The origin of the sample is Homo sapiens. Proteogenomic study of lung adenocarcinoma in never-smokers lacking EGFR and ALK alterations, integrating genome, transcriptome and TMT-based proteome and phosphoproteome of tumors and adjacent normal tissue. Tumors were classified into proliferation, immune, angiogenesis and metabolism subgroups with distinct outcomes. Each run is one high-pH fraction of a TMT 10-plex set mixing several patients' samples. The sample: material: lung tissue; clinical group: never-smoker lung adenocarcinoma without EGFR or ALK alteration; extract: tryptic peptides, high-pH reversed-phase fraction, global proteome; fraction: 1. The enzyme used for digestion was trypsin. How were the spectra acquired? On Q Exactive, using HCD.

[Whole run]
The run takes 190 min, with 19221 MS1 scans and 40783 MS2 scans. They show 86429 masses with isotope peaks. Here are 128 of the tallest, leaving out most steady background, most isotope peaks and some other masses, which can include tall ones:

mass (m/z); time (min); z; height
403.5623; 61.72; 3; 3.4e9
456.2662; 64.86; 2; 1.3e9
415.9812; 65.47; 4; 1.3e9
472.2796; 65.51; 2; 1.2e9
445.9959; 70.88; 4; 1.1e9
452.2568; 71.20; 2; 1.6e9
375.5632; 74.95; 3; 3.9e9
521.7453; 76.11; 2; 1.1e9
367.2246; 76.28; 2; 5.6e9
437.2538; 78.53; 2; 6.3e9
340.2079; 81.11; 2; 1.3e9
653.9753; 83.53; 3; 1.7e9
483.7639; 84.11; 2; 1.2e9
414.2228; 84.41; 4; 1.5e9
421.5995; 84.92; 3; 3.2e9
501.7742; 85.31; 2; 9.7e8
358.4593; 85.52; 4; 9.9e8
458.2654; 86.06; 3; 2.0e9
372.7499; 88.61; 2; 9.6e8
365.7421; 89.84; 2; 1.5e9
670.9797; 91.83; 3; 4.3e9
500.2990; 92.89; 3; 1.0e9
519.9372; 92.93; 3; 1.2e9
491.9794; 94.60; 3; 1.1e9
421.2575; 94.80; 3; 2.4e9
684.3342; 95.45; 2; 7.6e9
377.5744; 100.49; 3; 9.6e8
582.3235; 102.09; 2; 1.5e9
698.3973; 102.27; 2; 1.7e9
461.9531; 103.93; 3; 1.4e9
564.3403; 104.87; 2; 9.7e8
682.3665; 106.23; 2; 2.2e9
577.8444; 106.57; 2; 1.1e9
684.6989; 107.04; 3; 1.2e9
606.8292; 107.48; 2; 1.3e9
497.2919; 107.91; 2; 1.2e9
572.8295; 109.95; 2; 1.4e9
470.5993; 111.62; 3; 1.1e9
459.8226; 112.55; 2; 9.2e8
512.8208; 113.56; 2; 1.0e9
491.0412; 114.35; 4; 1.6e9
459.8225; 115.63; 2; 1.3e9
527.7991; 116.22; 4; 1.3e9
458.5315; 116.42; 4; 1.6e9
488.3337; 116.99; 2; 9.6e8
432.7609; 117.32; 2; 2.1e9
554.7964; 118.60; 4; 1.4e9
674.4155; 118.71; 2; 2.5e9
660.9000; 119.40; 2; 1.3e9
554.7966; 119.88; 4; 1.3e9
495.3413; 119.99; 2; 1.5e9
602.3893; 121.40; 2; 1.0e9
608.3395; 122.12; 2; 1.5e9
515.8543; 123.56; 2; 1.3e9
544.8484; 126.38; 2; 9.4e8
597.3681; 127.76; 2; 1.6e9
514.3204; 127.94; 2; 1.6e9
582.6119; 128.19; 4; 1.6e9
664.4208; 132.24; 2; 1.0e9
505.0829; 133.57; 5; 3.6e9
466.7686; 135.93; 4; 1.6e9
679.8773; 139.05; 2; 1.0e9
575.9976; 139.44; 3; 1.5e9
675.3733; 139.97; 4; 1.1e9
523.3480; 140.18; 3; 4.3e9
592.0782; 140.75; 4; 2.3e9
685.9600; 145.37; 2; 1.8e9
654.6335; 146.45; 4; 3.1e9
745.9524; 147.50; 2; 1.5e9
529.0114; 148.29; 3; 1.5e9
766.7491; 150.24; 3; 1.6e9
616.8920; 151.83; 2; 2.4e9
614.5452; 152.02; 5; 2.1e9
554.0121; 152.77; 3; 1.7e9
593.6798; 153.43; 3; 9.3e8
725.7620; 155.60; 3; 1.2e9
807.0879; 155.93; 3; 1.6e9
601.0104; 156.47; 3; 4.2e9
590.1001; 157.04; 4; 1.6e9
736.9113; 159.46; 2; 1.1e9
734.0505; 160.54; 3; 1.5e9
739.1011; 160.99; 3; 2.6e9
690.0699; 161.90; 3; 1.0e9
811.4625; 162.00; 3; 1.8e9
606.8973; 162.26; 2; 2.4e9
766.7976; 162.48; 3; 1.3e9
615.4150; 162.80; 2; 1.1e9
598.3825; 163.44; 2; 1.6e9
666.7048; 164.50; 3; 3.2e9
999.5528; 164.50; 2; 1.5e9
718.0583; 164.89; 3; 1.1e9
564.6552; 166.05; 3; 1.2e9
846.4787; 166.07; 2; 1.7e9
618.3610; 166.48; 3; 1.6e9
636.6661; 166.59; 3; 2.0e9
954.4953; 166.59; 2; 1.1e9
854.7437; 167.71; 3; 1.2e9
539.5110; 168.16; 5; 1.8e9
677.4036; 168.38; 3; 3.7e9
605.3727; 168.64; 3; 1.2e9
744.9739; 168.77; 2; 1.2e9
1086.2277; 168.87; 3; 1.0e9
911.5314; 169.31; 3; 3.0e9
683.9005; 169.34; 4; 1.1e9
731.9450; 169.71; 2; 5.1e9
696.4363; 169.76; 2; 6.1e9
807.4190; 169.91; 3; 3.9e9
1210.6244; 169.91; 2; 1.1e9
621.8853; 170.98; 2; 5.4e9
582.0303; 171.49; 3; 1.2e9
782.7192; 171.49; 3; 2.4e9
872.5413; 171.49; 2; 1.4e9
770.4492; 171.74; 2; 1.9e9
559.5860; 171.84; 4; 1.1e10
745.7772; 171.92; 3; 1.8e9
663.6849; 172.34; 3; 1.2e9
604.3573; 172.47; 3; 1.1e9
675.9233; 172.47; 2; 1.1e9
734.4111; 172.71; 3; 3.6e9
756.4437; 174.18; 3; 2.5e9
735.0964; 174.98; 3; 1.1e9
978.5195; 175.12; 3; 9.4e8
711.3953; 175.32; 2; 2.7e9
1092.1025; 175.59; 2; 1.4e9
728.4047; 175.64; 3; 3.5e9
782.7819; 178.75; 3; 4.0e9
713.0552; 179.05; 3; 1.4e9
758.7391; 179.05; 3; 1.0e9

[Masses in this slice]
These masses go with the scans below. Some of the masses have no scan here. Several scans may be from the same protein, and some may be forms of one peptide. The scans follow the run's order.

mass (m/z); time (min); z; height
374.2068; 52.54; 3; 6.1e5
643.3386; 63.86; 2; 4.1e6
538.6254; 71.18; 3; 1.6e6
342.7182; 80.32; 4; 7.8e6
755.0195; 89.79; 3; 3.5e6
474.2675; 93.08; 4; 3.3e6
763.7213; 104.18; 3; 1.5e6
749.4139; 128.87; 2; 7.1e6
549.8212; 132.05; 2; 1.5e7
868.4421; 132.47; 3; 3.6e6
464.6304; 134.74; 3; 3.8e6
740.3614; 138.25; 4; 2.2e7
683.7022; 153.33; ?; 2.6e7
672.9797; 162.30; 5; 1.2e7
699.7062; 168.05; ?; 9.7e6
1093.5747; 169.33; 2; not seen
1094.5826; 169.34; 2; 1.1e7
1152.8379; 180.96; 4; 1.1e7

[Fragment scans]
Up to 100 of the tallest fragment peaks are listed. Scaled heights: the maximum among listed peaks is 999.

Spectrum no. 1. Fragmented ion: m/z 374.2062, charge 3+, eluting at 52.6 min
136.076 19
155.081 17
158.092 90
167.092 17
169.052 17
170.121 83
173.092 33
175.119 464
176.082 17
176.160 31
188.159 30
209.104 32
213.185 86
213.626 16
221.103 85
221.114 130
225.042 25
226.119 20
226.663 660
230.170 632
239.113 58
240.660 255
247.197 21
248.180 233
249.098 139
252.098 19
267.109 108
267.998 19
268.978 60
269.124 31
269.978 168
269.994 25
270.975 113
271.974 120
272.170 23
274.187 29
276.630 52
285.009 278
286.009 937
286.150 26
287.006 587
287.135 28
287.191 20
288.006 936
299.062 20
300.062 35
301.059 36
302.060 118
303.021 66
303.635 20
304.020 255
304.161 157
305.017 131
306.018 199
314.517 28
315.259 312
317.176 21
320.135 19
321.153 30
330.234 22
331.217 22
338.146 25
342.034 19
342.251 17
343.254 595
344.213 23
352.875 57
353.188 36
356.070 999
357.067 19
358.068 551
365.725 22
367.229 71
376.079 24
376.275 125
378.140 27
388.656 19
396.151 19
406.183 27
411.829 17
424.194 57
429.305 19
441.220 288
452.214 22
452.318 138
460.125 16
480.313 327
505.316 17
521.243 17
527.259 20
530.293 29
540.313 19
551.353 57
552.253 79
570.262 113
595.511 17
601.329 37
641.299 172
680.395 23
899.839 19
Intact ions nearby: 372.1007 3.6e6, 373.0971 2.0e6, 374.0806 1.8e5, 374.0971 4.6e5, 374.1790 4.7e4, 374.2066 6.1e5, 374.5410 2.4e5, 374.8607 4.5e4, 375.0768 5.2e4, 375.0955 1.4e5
Candidates, best first:
1. [+229.1629]-LHAEHER	99%
Source protein: ELKS/Rab6-interacting/CAST family member 1 (ERC1, Q8IUD2)
Fragment ions:
m/z 230.170: whole tag
m/z 343.254: b1
m/z 175.119: y1
m/z 480.313: b2
m/z 315.259: a1
m/z 441.220: y3
m/z 240.660: b2^2
m/z 641.299: y5
m/z 304.161: y2
m/z 452.318: a2
m/z 221.114: y3^2
m/z 570.262: y4
m/z 158.092: y1-NH3
m/z 552.253: y4-H2O
m/z 424.194: y3-NH3
m/z 551.353: b3
m/z 276.630: y4-H2O^2
m/z 321.153: y5^2
m/z 287.135: y2-NH3
m/z 378.140: int. EHE-H2O
m/z 286.150: y2-H2O
m/z 338.146: int. HAE
m/z 680.395: b4
m/z 320.135: int. HAE-H2O
m/z 396.151: int. EHE

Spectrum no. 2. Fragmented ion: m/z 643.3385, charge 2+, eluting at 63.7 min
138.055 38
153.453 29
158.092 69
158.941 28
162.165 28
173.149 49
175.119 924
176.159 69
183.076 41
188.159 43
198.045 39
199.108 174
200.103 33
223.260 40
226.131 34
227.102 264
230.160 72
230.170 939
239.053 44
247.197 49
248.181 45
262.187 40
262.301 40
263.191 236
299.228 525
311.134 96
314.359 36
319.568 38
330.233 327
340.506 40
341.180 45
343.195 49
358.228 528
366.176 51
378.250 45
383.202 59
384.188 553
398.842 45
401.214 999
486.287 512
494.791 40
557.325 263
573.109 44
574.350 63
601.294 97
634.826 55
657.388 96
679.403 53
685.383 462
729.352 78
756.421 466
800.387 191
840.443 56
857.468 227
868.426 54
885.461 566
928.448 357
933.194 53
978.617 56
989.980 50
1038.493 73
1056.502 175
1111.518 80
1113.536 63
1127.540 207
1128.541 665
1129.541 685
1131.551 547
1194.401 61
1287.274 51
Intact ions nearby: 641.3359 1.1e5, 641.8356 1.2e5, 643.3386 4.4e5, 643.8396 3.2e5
Candidates, best first:
1. [+229.1629]-QQAQAEPER	99%
Source protein: Autophagy-related protein 9A (ATG9A, Q7Z3C6)
Fragment ions:
m/z 401.214: y3
m/z 230.170: whole tag
m/z 175.119: y1
m/z 885.461: b6
m/z 384.188: y3-NH3
m/z 358.228: b1
m/z 486.287: b2
m/z 756.421: b5
m/z 685.383: b4
m/z 928.448: y8
m/z 330.233: a1
m/z 227.102: int. EP
m/z 557.325: b3
m/z 857.468: a6
m/z 800.387: y7
m/z 199.108: int. EP-CO
m/z 601.294: y5
m/z 657.388: a4
m/z 729.352: y6
m/z 158.092: y1-NH3
m/z 383.202: y3-H2O
m/z 634.826: precursor-NH3^2
m/z 200.103: int. QA

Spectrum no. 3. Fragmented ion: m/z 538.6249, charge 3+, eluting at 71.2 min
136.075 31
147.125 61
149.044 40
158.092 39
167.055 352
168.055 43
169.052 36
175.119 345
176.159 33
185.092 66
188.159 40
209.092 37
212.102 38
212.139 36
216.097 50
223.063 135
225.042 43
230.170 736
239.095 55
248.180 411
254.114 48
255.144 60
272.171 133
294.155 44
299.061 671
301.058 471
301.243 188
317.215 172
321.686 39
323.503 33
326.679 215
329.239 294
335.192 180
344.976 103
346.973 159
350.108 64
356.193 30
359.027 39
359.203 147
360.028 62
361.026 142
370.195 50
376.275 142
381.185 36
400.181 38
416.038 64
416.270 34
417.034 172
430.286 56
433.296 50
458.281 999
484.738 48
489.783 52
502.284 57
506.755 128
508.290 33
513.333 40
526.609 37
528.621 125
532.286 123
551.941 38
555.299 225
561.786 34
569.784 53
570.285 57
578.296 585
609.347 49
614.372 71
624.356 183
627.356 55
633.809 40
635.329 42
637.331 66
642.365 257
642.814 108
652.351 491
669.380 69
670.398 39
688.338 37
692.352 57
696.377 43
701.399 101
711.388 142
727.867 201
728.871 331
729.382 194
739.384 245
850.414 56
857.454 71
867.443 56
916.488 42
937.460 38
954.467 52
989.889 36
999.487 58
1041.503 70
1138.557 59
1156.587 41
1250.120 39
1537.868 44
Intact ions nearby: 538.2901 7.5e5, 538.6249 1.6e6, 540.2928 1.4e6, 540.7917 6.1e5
Candidates, best first:
1. [+229.1629]-VEPSSQSPGRSPR at M+1	99%
Source protein: ELKS/Rab6-interacting/CAST family member 1 (ERC1, Q8IUD2)
Fragment ions:
m/z 458.281: b2
m/z 230.170: whole tag
m/z 578.296: y11^2
m/z 652.351: y6-NH3
m/z 175.119: y1
m/z 329.239: b1
m/z 642.365: b4
m/z 739.384: y7-NH3
m/z 555.299: y5-NH3
m/z 326.679: y6-NH3^2
m/z 301.243: a1
m/z 624.356: b4-H2O
m/z 335.192: y6^2
m/z 359.203: y3
m/z 711.388: b5-H2O
m/z 272.171: y2
m/z 532.286: precursor-H2O^3
m/z 642.814: y12^2
m/z 857.454: b6
m/z 614.372: a4
m/z 1041.503: y10-NH3
m/z 669.380: y6
m/z 185.092: int. PS
m/z 255.144: y2-NH3
m/z 1138.557: y11-NH3
m/z 570.285: y11-NH3^2 M+1
m/z 430.286: a2
m/z 867.443: y8-NH3
m/z 569.784: y11-NH3^2
m/z 954.467: y9-NH3
m/z 216.097: int. SQ
m/z 370.195: y7-NH3^2
m/z 633.809: y12-H2O^2
m/z 158.092: y1-NH3
m/z 400.181: int. PSSQ

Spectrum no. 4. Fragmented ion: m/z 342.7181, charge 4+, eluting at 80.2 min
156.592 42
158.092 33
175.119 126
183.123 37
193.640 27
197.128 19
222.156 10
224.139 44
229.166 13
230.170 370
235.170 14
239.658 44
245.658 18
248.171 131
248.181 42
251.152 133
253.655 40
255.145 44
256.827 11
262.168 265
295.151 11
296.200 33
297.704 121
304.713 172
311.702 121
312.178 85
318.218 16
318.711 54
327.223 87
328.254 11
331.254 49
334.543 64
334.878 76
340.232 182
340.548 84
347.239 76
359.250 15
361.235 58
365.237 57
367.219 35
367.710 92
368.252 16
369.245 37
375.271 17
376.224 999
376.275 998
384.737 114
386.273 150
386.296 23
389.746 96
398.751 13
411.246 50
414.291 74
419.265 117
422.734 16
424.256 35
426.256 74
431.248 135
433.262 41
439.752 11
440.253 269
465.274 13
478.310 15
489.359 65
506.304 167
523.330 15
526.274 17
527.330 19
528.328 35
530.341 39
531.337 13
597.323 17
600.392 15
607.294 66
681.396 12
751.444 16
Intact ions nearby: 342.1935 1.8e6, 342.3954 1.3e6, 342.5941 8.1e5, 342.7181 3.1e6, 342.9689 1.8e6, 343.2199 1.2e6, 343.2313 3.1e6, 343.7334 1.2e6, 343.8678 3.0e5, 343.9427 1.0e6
Candidates, best first:
1. [+229.1629]-RHIDQLK[+229.1629]	99%
Source protein: DNA-directed RNA polymerase II subunit RPB2 (POLR2B, P30876)
Fragment ions:
m/z 376.224: b4^2
m/z 376.275: y1
m/z 230.170: whole tag
m/z 440.253: b5^2
m/z 262.168: b2^2
m/z 506.304: b2-NH3
m/z 386.273: b1
m/z 431.248: b5-H2O^2
m/z 251.152: b4^3
m/z 367.710: b4-NH3^2
m/z 489.359: y2
m/z 318.711: b3^2
m/z 253.655: b2-NH3^2
m/z 367.219: b4-H2O^2
m/z 193.640: b1^2
m/z 751.444: b4
m/z 359.250: y1-NH3
m/z 523.330: b2
m/z 600.392: y3-NH3

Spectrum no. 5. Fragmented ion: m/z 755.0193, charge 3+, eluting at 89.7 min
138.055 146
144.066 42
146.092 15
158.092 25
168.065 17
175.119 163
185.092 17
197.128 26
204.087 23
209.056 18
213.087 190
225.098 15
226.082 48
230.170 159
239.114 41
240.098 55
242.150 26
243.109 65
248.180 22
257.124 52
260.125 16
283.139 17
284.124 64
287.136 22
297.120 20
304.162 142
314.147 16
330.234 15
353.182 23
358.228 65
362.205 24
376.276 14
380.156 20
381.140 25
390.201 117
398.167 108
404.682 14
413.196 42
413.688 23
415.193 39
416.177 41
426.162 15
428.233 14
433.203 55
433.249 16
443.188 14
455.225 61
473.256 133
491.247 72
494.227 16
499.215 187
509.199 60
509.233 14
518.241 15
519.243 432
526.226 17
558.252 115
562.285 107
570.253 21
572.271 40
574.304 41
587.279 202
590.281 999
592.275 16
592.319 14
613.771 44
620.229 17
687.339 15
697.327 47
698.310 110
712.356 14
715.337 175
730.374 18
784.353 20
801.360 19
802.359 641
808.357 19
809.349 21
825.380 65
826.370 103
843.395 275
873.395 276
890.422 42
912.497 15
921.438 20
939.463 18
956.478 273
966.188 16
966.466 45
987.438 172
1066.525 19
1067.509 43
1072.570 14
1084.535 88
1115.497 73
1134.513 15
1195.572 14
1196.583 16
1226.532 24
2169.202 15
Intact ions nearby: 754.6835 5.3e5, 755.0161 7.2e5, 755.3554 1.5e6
Candidates, best first:
1. [+229.1629]-C[+57.0215]EAPDANQQLQQAM[+15.9949]EER	90%
Source protein: Golgin subfamily A member 2 (GOLGA2, Q08379)
Fragment ions:
m/z 590.281: b3
m/z 802.359: b5
m/z 519.243: b2
m/z 873.395: b6
m/z 843.395: y7-CH4SO
m/z 956.478: y8-CH4SO
m/z 587.279: y5-CH4SO
m/z 213.087: int. PD
m/z 715.337: y6-CH4SO
m/z 987.438: b7
m/z 175.119: y1
m/z 230.170: whole tag
m/z 304.162: y2
m/z 390.201: b1
m/z 398.167: int. PDAN
m/z 562.285: a3
m/z 1084.535: y9-CH4SO
m/z 1115.497: b8
m/z 491.247: a2
m/z 243.109: int. NQ
m/z 284.124: int. APD
m/z 433.203: y3
m/z 257.124: int. QQ
m/z 416.177: y3-NH3
m/z 572.271: b3-H2O
m/z 415.193: y3-H2O
m/z 242.150: int. QL
m/z 158.092: y1-NH3
m/z 1226.532: b9-NH3
m/z 362.205: a1
m/z 287.136: y2-NH3
m/z 784.353: b5-H2O
m/z 526.226: int. PDANQ
m/z 185.092: int. PD-CO
m/z 314.147: int. ANQ
m/z 687.339: b4

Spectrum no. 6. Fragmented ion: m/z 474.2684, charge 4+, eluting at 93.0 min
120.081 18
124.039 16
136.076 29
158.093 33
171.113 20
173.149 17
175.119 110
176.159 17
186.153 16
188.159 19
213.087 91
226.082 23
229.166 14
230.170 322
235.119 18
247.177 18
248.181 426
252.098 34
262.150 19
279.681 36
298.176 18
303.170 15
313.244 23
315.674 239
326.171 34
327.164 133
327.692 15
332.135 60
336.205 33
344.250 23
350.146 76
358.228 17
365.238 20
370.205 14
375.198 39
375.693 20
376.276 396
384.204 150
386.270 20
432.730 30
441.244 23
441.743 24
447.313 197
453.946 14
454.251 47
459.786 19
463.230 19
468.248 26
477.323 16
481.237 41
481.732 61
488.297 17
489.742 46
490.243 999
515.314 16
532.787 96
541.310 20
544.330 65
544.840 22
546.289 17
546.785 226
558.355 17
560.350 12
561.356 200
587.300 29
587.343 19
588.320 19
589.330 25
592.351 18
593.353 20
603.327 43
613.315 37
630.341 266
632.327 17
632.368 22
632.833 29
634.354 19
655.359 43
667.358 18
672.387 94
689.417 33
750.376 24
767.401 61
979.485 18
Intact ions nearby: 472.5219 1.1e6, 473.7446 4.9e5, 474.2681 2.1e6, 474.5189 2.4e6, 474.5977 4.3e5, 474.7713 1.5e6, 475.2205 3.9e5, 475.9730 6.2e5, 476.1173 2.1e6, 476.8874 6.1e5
Candidates, best first:
1. [+229.1629]-REDHPDLIQNAK[+229.1629]	99%
Source protein: Nucleolar transcription factor 1 (UBTF, P17480)
Fragment ions:
m/z 490.243: b6^2
m/z 376.276: y1
m/z 230.170: whole tag
m/z 630.341: b3
m/z 315.674: b3^2
m/z 546.785: b7^2
m/z 561.356: y3
m/z 447.313: y2
m/z 384.204: b4^2
m/z 327.164: b6^3
m/z 672.387: y4-NH3
m/z 213.087: int. PD
m/z 350.146: int. DHP
m/z 544.330: y3-NH3
m/z 481.732: b6-NH3^2
m/z 767.401: b4
m/z 603.327: b8^2
m/z 481.237: b6-H2O^2
m/z 375.198: b4-H2O^2
m/z 613.315: b3-NH3
m/z 326.171: int. PDL
m/z 689.417: y4
m/z 432.730: b5^2
m/z 750.376: b4-NH3
m/z 375.693: b4-NH3^2
m/z 386.270: b1
m/z 463.230: int. HPDL
m/z 235.119: int. HP
m/z 667.358: b9^2
m/z 979.485: b6
m/z 515.314: b2

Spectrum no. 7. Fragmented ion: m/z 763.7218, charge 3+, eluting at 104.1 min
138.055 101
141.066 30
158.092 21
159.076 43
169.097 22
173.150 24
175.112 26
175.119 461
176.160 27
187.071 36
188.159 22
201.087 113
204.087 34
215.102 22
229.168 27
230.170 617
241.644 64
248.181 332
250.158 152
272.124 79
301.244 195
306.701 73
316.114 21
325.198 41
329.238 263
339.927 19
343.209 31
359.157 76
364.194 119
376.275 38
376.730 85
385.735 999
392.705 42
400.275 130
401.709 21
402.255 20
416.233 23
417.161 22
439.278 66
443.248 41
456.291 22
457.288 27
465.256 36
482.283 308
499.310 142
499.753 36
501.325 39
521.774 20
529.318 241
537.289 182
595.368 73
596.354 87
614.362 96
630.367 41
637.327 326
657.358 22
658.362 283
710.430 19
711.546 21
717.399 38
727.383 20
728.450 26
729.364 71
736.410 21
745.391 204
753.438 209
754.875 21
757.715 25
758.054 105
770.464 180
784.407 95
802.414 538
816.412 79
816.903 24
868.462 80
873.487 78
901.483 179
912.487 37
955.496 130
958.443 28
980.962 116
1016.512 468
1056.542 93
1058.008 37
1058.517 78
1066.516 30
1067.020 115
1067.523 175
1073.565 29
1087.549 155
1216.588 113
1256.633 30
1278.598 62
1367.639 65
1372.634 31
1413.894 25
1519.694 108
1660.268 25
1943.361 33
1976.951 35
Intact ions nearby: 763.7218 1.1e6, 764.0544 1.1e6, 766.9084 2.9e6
Candidates, best first:
1. [+229.1629]-VAEESGVDAETSDGTLPARR	99%
Source protein: Phospholipid-transporting ATPase ABCA1 (ABCA1, O95477)
Fragment ions:
m/z 385.735: y7^2
m/z 230.170: whole tag
m/z 802.414: b6
m/z 1016.512: b8
m/z 175.119: y1
m/z 637.327: y12^2
m/z 482.283: y4-NH3
m/z 658.362: b4
m/z 329.238: b1
m/z 529.318: b3
m/z 753.438: y7-NH3
m/z 745.391: b5
m/z 301.244: a1
m/z 537.289: y10^2
m/z 770.464: y7
m/z 901.483: b7
m/z 1087.549: b9
m/z 250.158: y4^2
m/z 499.310: y4
m/z 955.496: y9-NH3
m/z 400.275: b2
m/z 980.962: y19^2
m/z 201.087: int. AE
m/z 1216.588: b10
m/z 1519.694: b13
m/z 784.407: b6-H2O
m/z 1056.542: y10-NH3
m/z 376.730: y7-H2O^2
m/z 868.462: y8-NH3
m/z 272.124: int. GVD
m/z 873.487: a7
m/z 359.157: int. SGVD
m/z 595.368: y5-NH3
m/z 306.701: y5^2
m/z 241.644: y4-NH3^2
m/z 159.076: int. GT
m/z 325.198: int. PAR
m/z 443.248: y8^2
m/z 630.367: a4
m/z 501.325: a3
m/z 717.399: a5
m/z 187.071: int. DA
m/z 1256.633: y12-NH3
m/z 141.066: int. GT-H2O
m/z 1073.565: y10
m/z 757.715: precursor-H2O^3
m/z 417.161: int. AEES
m/z 169.097: int. PA
m/z 215.102: int. VD
m/z 158.092: y1-NH3
m/z 316.114: int. DAE
m/z 402.255: y3
m/z 727.383: b5-H2O

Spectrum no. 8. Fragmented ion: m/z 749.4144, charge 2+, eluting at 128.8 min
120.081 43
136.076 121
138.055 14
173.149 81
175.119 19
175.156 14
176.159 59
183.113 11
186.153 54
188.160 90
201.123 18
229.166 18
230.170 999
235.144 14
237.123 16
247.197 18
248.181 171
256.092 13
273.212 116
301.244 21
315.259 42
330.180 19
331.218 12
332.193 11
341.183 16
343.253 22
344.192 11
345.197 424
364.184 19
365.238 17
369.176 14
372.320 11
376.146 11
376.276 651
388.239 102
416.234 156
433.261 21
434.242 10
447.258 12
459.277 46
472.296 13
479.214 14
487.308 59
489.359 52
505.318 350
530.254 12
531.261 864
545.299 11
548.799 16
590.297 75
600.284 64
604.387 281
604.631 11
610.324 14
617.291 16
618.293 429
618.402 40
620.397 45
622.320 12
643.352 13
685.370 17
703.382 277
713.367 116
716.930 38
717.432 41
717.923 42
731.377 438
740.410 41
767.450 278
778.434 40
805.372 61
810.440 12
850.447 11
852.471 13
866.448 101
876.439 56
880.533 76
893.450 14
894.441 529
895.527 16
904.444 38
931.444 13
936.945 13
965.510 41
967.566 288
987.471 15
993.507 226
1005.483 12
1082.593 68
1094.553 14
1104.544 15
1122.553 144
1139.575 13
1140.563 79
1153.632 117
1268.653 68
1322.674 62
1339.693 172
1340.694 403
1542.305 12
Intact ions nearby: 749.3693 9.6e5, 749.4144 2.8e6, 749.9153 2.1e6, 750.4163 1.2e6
Candidates, best first:
1. [+229.1629]-DADSLYVEK[+229.1629]	99%
Source protein: Tyrosine--tRNA ligase, cytoplasmic (YARS1, P54577)
Fragment ions:
m/z 230.170: whole tag
m/z 531.261: b3
m/z 376.276: y1
m/z 894.441: b6
m/z 731.377: b5
m/z 618.293: b4
m/z 345.197: b1
m/z 505.318: y2
m/z 967.566: y6
m/z 604.387: y3
m/z 767.450: y4
m/z 703.382: a5
m/z 993.507: b7
m/z 416.234: b2
m/z 1122.553: b8
m/z 136.076: immonium Y
m/z 1153.632: y8
m/z 713.367: b5-H2O
m/z 388.239: a2
m/z 866.448: a6
m/z 880.533: y5
m/z 590.297: a4
m/z 1082.593: y7
m/z 600.284: b4-H2O
m/z 487.308: y2-H2O
m/z 965.510: a7
m/z 740.410: precursor-H2O^2
m/z 364.184: int. SLY
m/z 201.123: int. SL
m/z 1104.544: b8-H2O
m/z 479.214: int. DSLY
m/z 1094.553: a8
m/z 183.113: int. SL-H2O

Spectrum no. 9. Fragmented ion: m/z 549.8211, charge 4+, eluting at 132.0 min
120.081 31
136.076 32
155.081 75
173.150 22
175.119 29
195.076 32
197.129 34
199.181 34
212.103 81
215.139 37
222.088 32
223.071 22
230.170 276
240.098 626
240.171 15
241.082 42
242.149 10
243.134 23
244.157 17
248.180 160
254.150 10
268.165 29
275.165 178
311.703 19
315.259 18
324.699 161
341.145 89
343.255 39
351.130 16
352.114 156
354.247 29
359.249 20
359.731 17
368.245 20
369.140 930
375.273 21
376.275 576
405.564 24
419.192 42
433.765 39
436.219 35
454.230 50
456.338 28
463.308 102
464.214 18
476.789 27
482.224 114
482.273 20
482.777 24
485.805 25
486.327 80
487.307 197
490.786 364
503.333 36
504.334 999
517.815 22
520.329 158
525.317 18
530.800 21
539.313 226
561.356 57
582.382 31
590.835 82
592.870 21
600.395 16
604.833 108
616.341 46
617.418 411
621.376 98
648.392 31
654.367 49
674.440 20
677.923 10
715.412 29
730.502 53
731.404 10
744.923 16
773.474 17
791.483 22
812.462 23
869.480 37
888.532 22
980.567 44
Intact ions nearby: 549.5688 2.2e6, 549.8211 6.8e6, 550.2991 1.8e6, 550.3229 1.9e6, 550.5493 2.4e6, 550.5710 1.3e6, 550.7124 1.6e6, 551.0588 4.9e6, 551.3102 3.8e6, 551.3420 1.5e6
Candidates, best first:
1. [+229.1629]-RVHLMNPMVPGLTGSK[+229.1629] at M+1	99%
Source protein: Tyrosine--tRNA ligase, cytoplasmic (YARS1, P54577)
Fragment ions:
m/z 376.275: y1
m/z 490.786: b6^2
m/z 230.170: whole tag
m/z 539.313: b7^2
m/z 520.329: y3
m/z 604.833: b8^2
m/z 463.308: y2
m/z 621.376: y4
m/z 654.367: b9^2
m/z 980.567: b6
m/z 433.765: b5^2
m/z 268.165: int. PGL
m/z 482.777: b6-NH3^2 M+1
m/z 888.532: y7
m/z 791.483: y6
m/z 530.800: b7-NH3^2
m/z 482.273: b6-NH3^2
m/z 368.245: b4^2
m/z 359.249: y1-NH3
m/z 311.703: b3^2
m/z 359.731: b4-NH3^2
m/z 773.474: y6-H2O
m/z 254.150: int. VPG
m/z 731.404: b11^2

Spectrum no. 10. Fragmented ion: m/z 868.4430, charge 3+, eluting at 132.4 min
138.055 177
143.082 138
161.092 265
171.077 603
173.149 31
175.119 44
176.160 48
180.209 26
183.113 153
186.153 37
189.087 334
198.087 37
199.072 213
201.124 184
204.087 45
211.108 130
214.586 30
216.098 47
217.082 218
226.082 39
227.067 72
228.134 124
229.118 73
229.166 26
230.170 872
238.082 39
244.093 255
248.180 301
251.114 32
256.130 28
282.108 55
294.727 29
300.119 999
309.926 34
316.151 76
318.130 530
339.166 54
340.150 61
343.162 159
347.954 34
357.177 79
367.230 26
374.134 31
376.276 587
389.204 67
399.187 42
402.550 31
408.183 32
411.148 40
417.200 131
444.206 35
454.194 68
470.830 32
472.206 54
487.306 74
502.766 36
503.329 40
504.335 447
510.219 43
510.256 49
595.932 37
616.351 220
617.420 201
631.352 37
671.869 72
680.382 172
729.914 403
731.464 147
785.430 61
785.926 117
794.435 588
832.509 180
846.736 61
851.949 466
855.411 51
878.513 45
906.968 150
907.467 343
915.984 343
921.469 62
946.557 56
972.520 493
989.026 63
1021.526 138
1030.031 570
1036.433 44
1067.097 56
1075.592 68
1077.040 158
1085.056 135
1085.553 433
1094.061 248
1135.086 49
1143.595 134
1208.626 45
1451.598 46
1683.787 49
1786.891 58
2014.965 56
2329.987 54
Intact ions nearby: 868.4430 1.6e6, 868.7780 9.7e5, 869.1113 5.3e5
Candidates, best first:
1. TSEVQDLQDEVQRENTNLQK[+229.1629]	99%
Source protein: Epidermal growth factor receptor substrate 15 (EPS15, P42566)
Fragment ions:
m/z 300.119: b3-H2O
m/z 230.170: whole tag
m/z 171.077: b2-H2O
m/z 794.435: y11^2
m/z 376.276: y1
m/z 1030.031: y15^2
m/z 318.130: b3
m/z 972.520: y14^2
m/z 851.949: y12^2
m/z 504.335: y2
m/z 1085.553: y16-NH3^2
m/z 729.914: y10^2
m/z 907.467: y13-NH3^2
m/z 915.984: y13^2
m/z 189.087: b2
m/z 161.092: a2
m/z 244.093: int. QD
m/z 1094.061: y16^2
m/z 616.351: y8^2
m/z 217.082: int. SE
m/z 199.072: int. SE-H2O
m/z 617.420: y3
m/z 201.124: int. EV-CO
m/z 832.509: y5
m/z 680.382: y9^2
m/z 343.162: int. VQD
m/z 906.968: y13-H2O^2
m/z 731.464: y4
m/z 1021.526: y15-NH3^2
m/z 1085.056: y16-H2O^2
m/z 1143.595: y17^2
m/z 417.200: b4
m/z 211.108: int. EV-H2O
m/z 228.134: int. VQ
m/z 785.926: y11-NH3^2
m/z 357.177: int. EVQ
m/z 316.151: int. SEV
m/z 487.306: y2-NH3
m/z 229.118: int. EV
m/z 671.869: y9-NH3^2
m/z 1075.592: y7
m/z 389.204: a4
m/z 785.430: y11-H2O^2
m/z 946.557: y6
m/z 339.166: int. EVQ-H2O
m/z 472.206: int. EVQD
m/z 1135.086: y17-NH3^2
m/z 216.098: int. NT
m/z 399.187: b4-H2O
m/z 198.087: int. NT-H2O
m/z 444.206: int. SEVQ

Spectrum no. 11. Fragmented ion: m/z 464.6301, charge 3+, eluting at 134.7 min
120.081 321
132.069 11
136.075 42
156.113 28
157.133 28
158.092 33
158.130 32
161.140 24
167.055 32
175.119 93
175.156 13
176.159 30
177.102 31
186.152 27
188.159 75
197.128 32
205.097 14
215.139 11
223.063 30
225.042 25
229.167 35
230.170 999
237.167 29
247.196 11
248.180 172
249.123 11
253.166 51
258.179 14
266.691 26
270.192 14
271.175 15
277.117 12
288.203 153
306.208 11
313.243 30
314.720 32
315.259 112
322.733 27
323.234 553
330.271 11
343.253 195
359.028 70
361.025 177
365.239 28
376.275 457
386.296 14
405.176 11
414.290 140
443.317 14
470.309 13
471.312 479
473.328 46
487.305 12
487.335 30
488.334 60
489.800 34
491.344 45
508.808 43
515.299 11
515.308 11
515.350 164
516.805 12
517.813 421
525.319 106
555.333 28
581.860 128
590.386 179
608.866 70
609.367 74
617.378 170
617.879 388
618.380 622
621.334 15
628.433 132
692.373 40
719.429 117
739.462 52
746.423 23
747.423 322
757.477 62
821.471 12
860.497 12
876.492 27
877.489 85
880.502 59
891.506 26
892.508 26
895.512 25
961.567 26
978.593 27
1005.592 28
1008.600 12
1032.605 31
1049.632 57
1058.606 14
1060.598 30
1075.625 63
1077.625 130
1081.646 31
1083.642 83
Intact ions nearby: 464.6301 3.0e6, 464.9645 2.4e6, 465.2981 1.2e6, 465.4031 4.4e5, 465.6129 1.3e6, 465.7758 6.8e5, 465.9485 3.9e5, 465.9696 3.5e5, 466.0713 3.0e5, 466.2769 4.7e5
Candidates, best first:
1. [+229.1629]-LAGFELRK[+229.1629]	99%
Source protein: Mixed lineage kinase domain-like protein (MLKL, Q8NB16)
Fragment ions:
m/z 230.170: whole tag
m/z 618.380: b4
m/z 323.234: y3^2
m/z 471.312: b3
m/z 376.275: y1
m/z 747.423: b5
m/z 120.081: immonium F
m/z 343.253: b1
m/z 590.386: a4
m/z 515.350: y2-NH3
m/z 414.290: b2
m/z 628.433: y3-NH3
m/z 719.429: a5
m/z 315.259: a1
m/z 525.319: y7^2
m/z 757.477: y4-NH3
m/z 1049.632: y7
m/z 508.808: b7^2
m/z 489.800: y6^2
m/z 314.720: y3-NH3^2
m/z 177.102: int. GF-CO
m/z 1032.605: y7-NH3
m/z 978.593: y6
m/z 961.567: y6-NH3
m/z 266.691: y2^2
m/z 205.097: int. GF
m/z 258.179: y2-NH3^2
m/z 386.296: a2
m/z 443.317: a3
m/z 270.192: int. LR
m/z 277.117: int. FE
m/z 516.805: y7-NH3^2
m/z 249.123: int. FE-CO
m/z 405.176: int. AGFE

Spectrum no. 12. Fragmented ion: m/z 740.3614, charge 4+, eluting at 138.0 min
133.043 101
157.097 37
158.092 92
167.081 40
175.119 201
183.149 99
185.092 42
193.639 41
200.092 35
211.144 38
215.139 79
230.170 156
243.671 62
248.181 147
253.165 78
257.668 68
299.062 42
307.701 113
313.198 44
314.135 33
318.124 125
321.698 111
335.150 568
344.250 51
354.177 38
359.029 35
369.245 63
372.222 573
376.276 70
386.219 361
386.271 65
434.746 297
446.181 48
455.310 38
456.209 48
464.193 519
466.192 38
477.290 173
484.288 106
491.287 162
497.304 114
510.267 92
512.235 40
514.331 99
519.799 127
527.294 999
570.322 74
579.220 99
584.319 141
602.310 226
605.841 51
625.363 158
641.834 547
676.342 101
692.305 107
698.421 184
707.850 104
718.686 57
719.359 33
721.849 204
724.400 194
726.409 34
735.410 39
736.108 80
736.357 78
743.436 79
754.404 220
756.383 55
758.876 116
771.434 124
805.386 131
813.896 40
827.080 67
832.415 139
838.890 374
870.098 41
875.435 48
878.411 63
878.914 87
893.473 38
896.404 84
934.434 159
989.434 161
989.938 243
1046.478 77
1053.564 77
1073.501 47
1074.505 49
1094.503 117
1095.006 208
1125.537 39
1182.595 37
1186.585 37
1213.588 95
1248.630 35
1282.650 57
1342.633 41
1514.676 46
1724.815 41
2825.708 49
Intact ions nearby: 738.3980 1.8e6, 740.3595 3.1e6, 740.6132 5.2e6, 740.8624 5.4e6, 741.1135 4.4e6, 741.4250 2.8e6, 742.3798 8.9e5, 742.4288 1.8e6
Candidates, best first:
1. [+229.1629]-RQQEPLGEDC[+57.0215]PSELREIIDEC[+57.0215]R	99%
Source protein: Mixed lineage kinase domain-like protein (MLKL, Q8NB16)
Fragment ions:
m/z 335.150: y2
m/z 641.834: b9^2
m/z 464.193: y3
m/z 838.890: y13^2
m/z 386.219: b4^2
m/z 434.746: b5^2
m/z 989.938: y16^2 M+1
m/z 602.310: y9^2
m/z 754.404: b4-NH3
m/z 1095.006: y18^2 M+1
m/z 721.849: b10^2
m/z 175.119: y1
m/z 491.287: b6^2
m/z 989.434: y16^2
m/z 934.434: y7
m/z 625.363: b3-NH3
m/z 230.170: whole tag
m/z 584.319: b8^2
m/z 832.415: b19^3
m/z 805.386: y6
m/z 519.799: b7^2
m/z 318.124: y2-NH3
m/z 771.434: b4
m/z 1094.503: y18^2
m/z 758.876: y12^2
m/z 497.304: b2-NH3
m/z 321.698: b3^2
m/z 692.305: y5
m/z 133.043: immonium C(cam)
m/z 514.331: b2
m/z 183.149: int. PL-CO
m/z 579.220: y4
m/z 158.092: y1-NH3
m/z 878.914: b13^2 M+1
m/z 896.404: y14^2
m/z 736.108: precursor-NH3^4
m/z 743.436: a4
m/z 736.357: precursor-NH3^4 M+1
m/z 257.668: b2^2
m/z 386.271: b1
m/z 878.411: b13^2
m/z 1282.650: b9
m/z 718.686: b16^3
m/z 756.383: b17^3
m/z 1074.505: y8-NH3 M+1
m/z 446.181: y3-H2O
m/z 875.435: b20^3
m/z 1073.501: y8-NH3
m/z 185.092: int. PS
m/z 193.639: b1^2
m/z 813.896: b12^2
m/z 512.235: int. PLGED
m/z 167.081: int. PS-H2O
m/z 211.144: int. PL
m/z 1186.585: y9-NH3
m/z 157.097: int. PS-CO
m/z 314.135: int. PSE

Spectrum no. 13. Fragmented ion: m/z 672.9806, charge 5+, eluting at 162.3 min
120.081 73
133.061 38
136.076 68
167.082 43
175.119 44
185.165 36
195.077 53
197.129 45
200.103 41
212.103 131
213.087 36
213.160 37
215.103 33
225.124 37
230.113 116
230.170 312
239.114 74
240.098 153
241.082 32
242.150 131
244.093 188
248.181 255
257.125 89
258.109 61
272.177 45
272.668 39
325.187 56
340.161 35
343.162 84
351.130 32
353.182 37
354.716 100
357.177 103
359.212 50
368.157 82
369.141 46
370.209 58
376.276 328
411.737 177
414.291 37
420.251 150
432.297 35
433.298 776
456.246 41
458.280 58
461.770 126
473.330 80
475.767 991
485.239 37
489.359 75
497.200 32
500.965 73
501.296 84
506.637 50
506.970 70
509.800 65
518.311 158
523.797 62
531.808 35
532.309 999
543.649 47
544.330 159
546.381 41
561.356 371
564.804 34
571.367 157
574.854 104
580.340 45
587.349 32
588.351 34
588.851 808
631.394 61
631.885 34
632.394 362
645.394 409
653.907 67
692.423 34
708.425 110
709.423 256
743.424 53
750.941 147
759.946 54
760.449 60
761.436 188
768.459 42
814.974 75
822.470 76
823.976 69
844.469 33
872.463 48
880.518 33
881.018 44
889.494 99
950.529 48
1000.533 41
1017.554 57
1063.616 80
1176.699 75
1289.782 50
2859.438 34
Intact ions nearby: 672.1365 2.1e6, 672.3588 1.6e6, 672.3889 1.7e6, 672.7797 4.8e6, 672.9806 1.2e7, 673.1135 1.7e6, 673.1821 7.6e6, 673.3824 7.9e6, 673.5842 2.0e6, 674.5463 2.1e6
Candidates, best first:
1. [+229.1629]-EVLHNQLLLQTQLVDQLQQQEAQGK[+229.1629] at M+1	98%
Source protein: Golgin subfamily A member 2 (GOLGA2, Q08379)
Fragment ions:
m/z 532.309: b7^2
m/z 475.767: b6^2
m/z 588.851: b8^2
m/z 433.298: y2
m/z 645.394: b9^2
m/z 561.356: y3
m/z 632.394: y4
m/z 376.276: y1
m/z 230.170: whole tag
m/z 709.423: b10^2
m/z 761.436: y5
m/z 244.093: int. DQ
m/z 411.737: b5^2
m/z 544.330: y3-NH3
m/z 571.367: b3
m/z 240.098: int. QE-H2O
m/z 750.941: b11-H2O^2
m/z 242.150: int. QL
m/z 212.103: int. QT-H2O
m/z 230.113: int. QT
m/z 708.425: b4
m/z 357.177: int. DQL
m/z 354.716: b4^2
m/z 889.494: y6
m/z 257.125: int. QQ
m/z 343.162: int. VDQ
m/z 1063.616: b7
m/z 822.470: b5
m/z 1176.699: b8
m/z 814.974: b12-H2O^2
m/z 823.976: b12^2
m/z 523.797: b7-NH3^2
m/z 258.109: int. QE
m/z 760.449: b11^2 M+1
m/z 370.209: int. QLQ
m/z 458.280: b2
m/z 1017.554: y7
m/z 759.946: b11^2
m/z 743.424: y5-H2O
m/z 1289.782: b9
m/z 359.212: b1
m/z 950.529: b6
m/z 872.463: y6-NH3
m/z 580.340: b8-NH3^2
m/z 881.018: b13^2 M+1
m/z 456.246: int. QLVD
m/z 1000.533: y7-NH3
m/z 200.103: int. AQ
m/z 272.668: y3-NH3^2
m/z 213.160: int. VL
m/z 485.239: int. DQLQ
m/z 185.165: int. VL-CO
m/z 880.518: b13^2
m/z 215.103: int. VD

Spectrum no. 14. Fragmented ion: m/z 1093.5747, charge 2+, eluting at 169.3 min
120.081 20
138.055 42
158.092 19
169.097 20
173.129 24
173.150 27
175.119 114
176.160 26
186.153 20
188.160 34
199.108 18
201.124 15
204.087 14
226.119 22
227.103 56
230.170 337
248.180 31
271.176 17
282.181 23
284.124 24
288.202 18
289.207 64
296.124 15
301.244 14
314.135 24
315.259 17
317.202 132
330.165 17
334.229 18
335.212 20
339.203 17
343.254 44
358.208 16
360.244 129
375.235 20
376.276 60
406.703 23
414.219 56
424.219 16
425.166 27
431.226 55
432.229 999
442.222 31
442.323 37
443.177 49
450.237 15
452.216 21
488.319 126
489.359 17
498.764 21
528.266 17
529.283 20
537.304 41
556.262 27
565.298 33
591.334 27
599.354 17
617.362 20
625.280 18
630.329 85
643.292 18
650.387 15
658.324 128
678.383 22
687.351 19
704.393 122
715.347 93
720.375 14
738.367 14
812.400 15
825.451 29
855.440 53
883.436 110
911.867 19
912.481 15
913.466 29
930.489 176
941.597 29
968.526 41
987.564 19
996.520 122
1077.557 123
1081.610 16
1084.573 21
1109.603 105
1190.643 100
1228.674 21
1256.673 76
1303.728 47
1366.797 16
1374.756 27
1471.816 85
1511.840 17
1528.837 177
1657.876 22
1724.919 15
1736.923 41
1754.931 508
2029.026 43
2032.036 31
Candidates, best first:
1. [+229.1629]-SDPEGPALLFPESELSIR	90%
Source protein: Zinc transporter ZIP11 (SLC39A11, Q8N1S5)
Fragment ions:
m/z 432.229: b2
m/z 1754.931: y16
m/z 230.170: whole tag
m/z 1528.837: y14
m/z 930.489: y8
m/z 317.202: b1
m/z 658.324: b4
m/z 488.319: y4
m/z 1077.557: y9
m/z 704.393: y6
m/z 996.520: b8
m/z 175.119: y1
m/z 883.436: b7
m/z 1109.603: b9
m/z 1190.643: y10
m/z 715.347: b5
m/z 1471.816: y13
m/z 630.329: a4
m/z 1256.673: b10
m/z 289.207: a1
m/z 414.219: b2-H2O
m/z 227.103: int. PE
m/z 855.440: a7
m/z 443.177: int. PESE
m/z 1303.728: y11
m/z 1736.923: y16-H2O
m/z 968.526: a8
m/z 565.298: int. PEGPAL
m/z 913.466: y8-NH3
m/z 556.262: int. PESEL
m/z 1374.756: y12
m/z 173.129: int. LS-CO
m/z 284.124: int. PEG
m/z 314.135: int. PES
m/z 282.181: int. PAL
m/z 1657.876: y15
m/z 226.119: int. GPA
m/z 1084.573: precursor-H2O^2
m/z 1228.674: a10
m/z 452.216: int. PEGPA
m/z 375.235: y3
m/z 169.097: int. PA
m/z 120.081: immonium F
m/z 529.283: b3
m/z 617.362: y5
m/z 158.092: y1-NH3
m/z 687.351: a5
m/z 643.292: int. PESELS
m/z 199.108: int. PE-CO
m/z 288.202: y2
m/z 339.203: int. GPAL
m/z 599.354: y5-H2O
m/z 330.165: int. SEL
m/z 271.176: y2-NH3
m/z 358.208: y3-NH3
m/z 1081.610: a9
m/z 912.481: y8-H2O
m/z 296.124: int. PES-H2O
m/z 812.400: b6
m/z 201.124: int. LS

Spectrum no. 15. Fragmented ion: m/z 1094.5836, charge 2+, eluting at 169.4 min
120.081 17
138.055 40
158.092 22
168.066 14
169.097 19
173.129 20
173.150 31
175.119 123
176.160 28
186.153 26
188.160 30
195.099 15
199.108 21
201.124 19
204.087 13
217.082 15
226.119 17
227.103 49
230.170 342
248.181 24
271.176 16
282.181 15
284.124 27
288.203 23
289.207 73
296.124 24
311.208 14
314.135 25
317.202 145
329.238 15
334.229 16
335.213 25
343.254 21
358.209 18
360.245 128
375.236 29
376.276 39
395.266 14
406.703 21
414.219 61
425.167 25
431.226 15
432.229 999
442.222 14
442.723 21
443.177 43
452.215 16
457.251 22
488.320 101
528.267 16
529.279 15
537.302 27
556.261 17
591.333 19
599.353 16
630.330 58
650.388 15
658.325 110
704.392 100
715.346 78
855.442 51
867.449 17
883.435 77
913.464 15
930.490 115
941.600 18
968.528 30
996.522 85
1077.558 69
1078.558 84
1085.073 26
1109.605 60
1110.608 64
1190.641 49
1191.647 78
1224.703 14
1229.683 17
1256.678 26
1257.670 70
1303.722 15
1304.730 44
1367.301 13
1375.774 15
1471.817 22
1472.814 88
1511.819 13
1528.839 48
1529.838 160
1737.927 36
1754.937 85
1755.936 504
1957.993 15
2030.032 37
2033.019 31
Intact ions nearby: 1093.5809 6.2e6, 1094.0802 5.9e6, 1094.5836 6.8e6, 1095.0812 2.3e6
Candidates, best first:
1. [+229.1629]-SDPEGPALLFPESELSIR at M+2	99%
Source protein: Zinc transporter ZIP11 (SLC39A11, Q8N1S5)
Fragment ions:
m/z 432.229: b2
m/z 1755.936: y16 M+1
m/z 230.170: whole tag
m/z 1529.838: y14 M+1
m/z 317.202: b1
m/z 175.119: y1
m/z 930.490: y8
m/z 658.325: b4
m/z 488.320: y4
m/z 704.392: y6
m/z 1472.814: y13 M+1
m/z 996.522: b8
m/z 1754.937: y16
m/z 1078.558: y9 M+1
m/z 1191.647: y10 M+1
m/z 715.346: b5
m/z 883.435: b7
m/z 289.207: a1
m/z 1077.558: y9
m/z 1110.608: b9 M+1
m/z 414.219: b2-H2O
m/z 1109.605: b9
m/z 630.330: a4
m/z 855.442: a7
m/z 1190.641: y10
m/z 227.103: int. PE
m/z 1528.839: y14
m/z 1304.730: y11 M+1
m/z 443.177: int. PESE
m/z 968.528: a8
m/z 375.236: y3
m/z 284.124: int. PEG
m/z 1256.678: b10
m/z 1085.073: precursor-NH3^2
m/z 314.135: int. PES
m/z 296.124: int. PES-H2O
m/z 288.203: y2
m/z 1471.817: y13
m/z 158.092: y1-NH3
m/z 199.108: int. PE-CO
m/z 173.129: int. LS-CO
m/z 201.124: int. LS
m/z 169.097: int. PA
m/z 358.209: y3-NH3
m/z 556.261: int. PESEL
m/z 120.081: immonium F
m/z 226.119: int. GPA
m/z 271.176: y2-NH3
m/z 452.215: int. PEGPA
m/z 599.353: y5-H2O
m/z 1303.722: y11
m/z 913.464: y8-NH3
m/z 529.279: b3
m/z 282.181: int. PAL
m/z 217.082: int. ES
m/z 395.266: int. PALL
m/z 1511.819: y14-NH3

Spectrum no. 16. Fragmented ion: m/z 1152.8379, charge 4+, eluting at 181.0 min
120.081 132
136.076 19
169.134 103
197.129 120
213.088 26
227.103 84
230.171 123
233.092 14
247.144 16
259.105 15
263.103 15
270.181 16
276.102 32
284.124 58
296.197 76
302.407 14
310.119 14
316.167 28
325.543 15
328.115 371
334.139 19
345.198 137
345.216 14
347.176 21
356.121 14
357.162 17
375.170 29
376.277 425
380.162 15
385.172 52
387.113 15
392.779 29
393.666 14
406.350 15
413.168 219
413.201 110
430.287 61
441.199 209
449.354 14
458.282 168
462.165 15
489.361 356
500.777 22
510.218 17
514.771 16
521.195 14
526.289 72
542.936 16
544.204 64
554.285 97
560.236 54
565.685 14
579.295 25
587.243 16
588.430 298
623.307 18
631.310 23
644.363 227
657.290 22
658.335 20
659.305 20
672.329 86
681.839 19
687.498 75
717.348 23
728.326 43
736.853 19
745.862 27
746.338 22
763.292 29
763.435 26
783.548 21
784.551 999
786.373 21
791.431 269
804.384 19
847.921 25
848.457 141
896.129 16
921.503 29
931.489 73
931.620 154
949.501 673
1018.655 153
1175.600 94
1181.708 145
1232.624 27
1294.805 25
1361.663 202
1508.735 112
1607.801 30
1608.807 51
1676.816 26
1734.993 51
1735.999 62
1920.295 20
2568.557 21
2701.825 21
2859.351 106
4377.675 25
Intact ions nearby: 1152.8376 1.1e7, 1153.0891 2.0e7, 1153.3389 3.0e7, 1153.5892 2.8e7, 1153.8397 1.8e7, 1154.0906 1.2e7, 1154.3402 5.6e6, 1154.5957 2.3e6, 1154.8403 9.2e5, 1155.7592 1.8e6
Candidates, best first:
1. [+229.1629]-DIWFGTPEGEFVSMGVISDGNSYGVPDDLLYSFPVVIK[+229.1629]	99%
Source protein: Malate dehydrogenase, cytoplasmic (MDH1, P40925)
Fragment ions:
m/z 784.551: y5
m/z 949.501: b6
m/z 376.277: y1
m/z 328.115: int. PDD
m/z 489.361: y2
m/z 588.430: y3
m/z 791.431: b4
m/z 644.363: b3
m/z 413.168: int. PEGE
m/z 441.199: int. PDDL
m/z 1361.663: b10
m/z 458.282: b2
m/z 931.620: y6
m/z 1018.655: y7
m/z 1181.708: y8
m/z 848.457: b5
m/z 345.198: b1
m/z 120.081: immonium F
m/z 230.171: whole tag
m/z 197.129: int. VP
m/z 1508.735: b11
m/z 169.134: int. VP-CO
m/z 554.285: int. PDDLL
m/z 1175.600: b8
m/z 227.103: int. PE
m/z 296.197: int. PVV
m/z 687.498: y4
m/z 931.489: b6-H2O
m/z 1735.999: y13 M+1
m/z 430.287: a2
m/z 284.124: int. PEG
m/z 560.236: int. PEGEF
m/z 385.172: int. GTPE
m/z 1608.807: b12 M+1
m/z 1734.993: y13
m/z 276.102: int. SMG
m/z 1607.801: b12
m/z 921.503: a6
m/z 375.170: int. VSMG
m/z 392.779: y5^2
m/z 1232.624: b9
m/z 213.088: int. PD
m/z 763.435: a4
m/z 1676.816: b13-H2O
m/z 1294.805: y9
m/z 717.348: int. PDDLLY
m/z 659.305: int. PEGEFV
m/z 136.076: immonium Y
m/z 334.139: int. GEF
m/z 270.181: int. GVI
m/z 247.144: int. FV
m/z 259.105: int. GNS

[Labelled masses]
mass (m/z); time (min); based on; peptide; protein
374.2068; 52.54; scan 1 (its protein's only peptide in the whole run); [+229.1629]-LHAEHER; ERC1 (rests on one peptide)
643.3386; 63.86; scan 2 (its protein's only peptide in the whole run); [+229.1629]-QQAQAEPER; ATG9A (rests on one peptide)
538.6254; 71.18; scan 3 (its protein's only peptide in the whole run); [+229.1629]-VEPSSQSPGRSPR at M+1; ERC1 (rests on one peptide)
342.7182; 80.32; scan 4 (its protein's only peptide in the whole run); [+229.1629]-RHIDQLK[+229.1629]; POLR2B (rests on one peptide)
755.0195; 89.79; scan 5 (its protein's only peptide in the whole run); [+229.1629]-C[+57.0215]EAPDANQQLQQAM[+15.9949]EER; GOLGA2 (rests on one peptide)
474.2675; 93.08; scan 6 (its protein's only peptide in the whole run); [+229.1629]-REDHPDLIQNAK[+229.1629]; UBTF (rests on one peptide)
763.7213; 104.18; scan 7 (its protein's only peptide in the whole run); [+229.1629]-VAEESGVDAETSDGTLPARR; ABCA1 (rests on one peptide)
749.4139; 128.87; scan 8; [+229.1629]-DADSLYVEK[+229.1629]; YARS1
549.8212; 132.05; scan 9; [+229.1629]-RVHLMNPMVPGLTGSK[+229.1629] at M+1; YARS1
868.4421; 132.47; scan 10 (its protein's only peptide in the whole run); TSEVQDLQDEVQRENTNLQK[+229.1629]; EPS15 (rests on one peptide)
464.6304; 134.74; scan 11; [+229.1629]-LAGFELRK[+229.1629]; MLKL
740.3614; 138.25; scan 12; [+229.1629]-RQQEPLGEDC[+57.0215]PSELREIIDEC[+57.0215]R; MLKL
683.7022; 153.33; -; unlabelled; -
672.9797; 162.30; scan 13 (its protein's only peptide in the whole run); [+229.1629]-EVLHNQLLLQTQLVDQLQQQEAQGK[+229.1629] at M+1; GOLGA2 (rests on one peptide)
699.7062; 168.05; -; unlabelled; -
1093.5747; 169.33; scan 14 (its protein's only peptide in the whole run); [+229.1629]-SDPEGPALLFPESELSIR; SLC39A11 (rests on one peptide)
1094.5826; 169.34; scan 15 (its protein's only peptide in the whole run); [+229.1629]-SDPEGPALLFPESELSIR at M+2; SLC39A11 (rests on one peptide)
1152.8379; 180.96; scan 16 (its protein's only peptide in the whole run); [+229.1629]-DIWFGTPEGEFVSMGVISDGNSYGVPDDLLYSFPVVIK[+229.1629]; MDH1 (rests on one peptide)

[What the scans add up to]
- Scans 1 and 3: 2 peptides of ELKS/Rab6-interacting/CAST family member 1 (ERC1, Q8IUD2). These scans cover residues 11-23 and 270-276 of its 1116 residues.
- Scans 5 and 13: 2 peptides of Golgin subfamily A member 2 (GOLGA2, Q08379). These scans cover residues 356-372 and 634-658 of its 1002 residues.
- Scans 8 and 9: 2 peptides of Tyrosine--tRNA ligase, cytoplasmic (YARS1, P54577). These scans cover residues 207-222 and 383-391 of its 528 residues.
- Scans 11 and 12: 2 peptides of Mixed lineage kinase domain-like protein (MLKL, Q8NB16). These scans cover residues 347-354 and 428-449 of its 471 residues.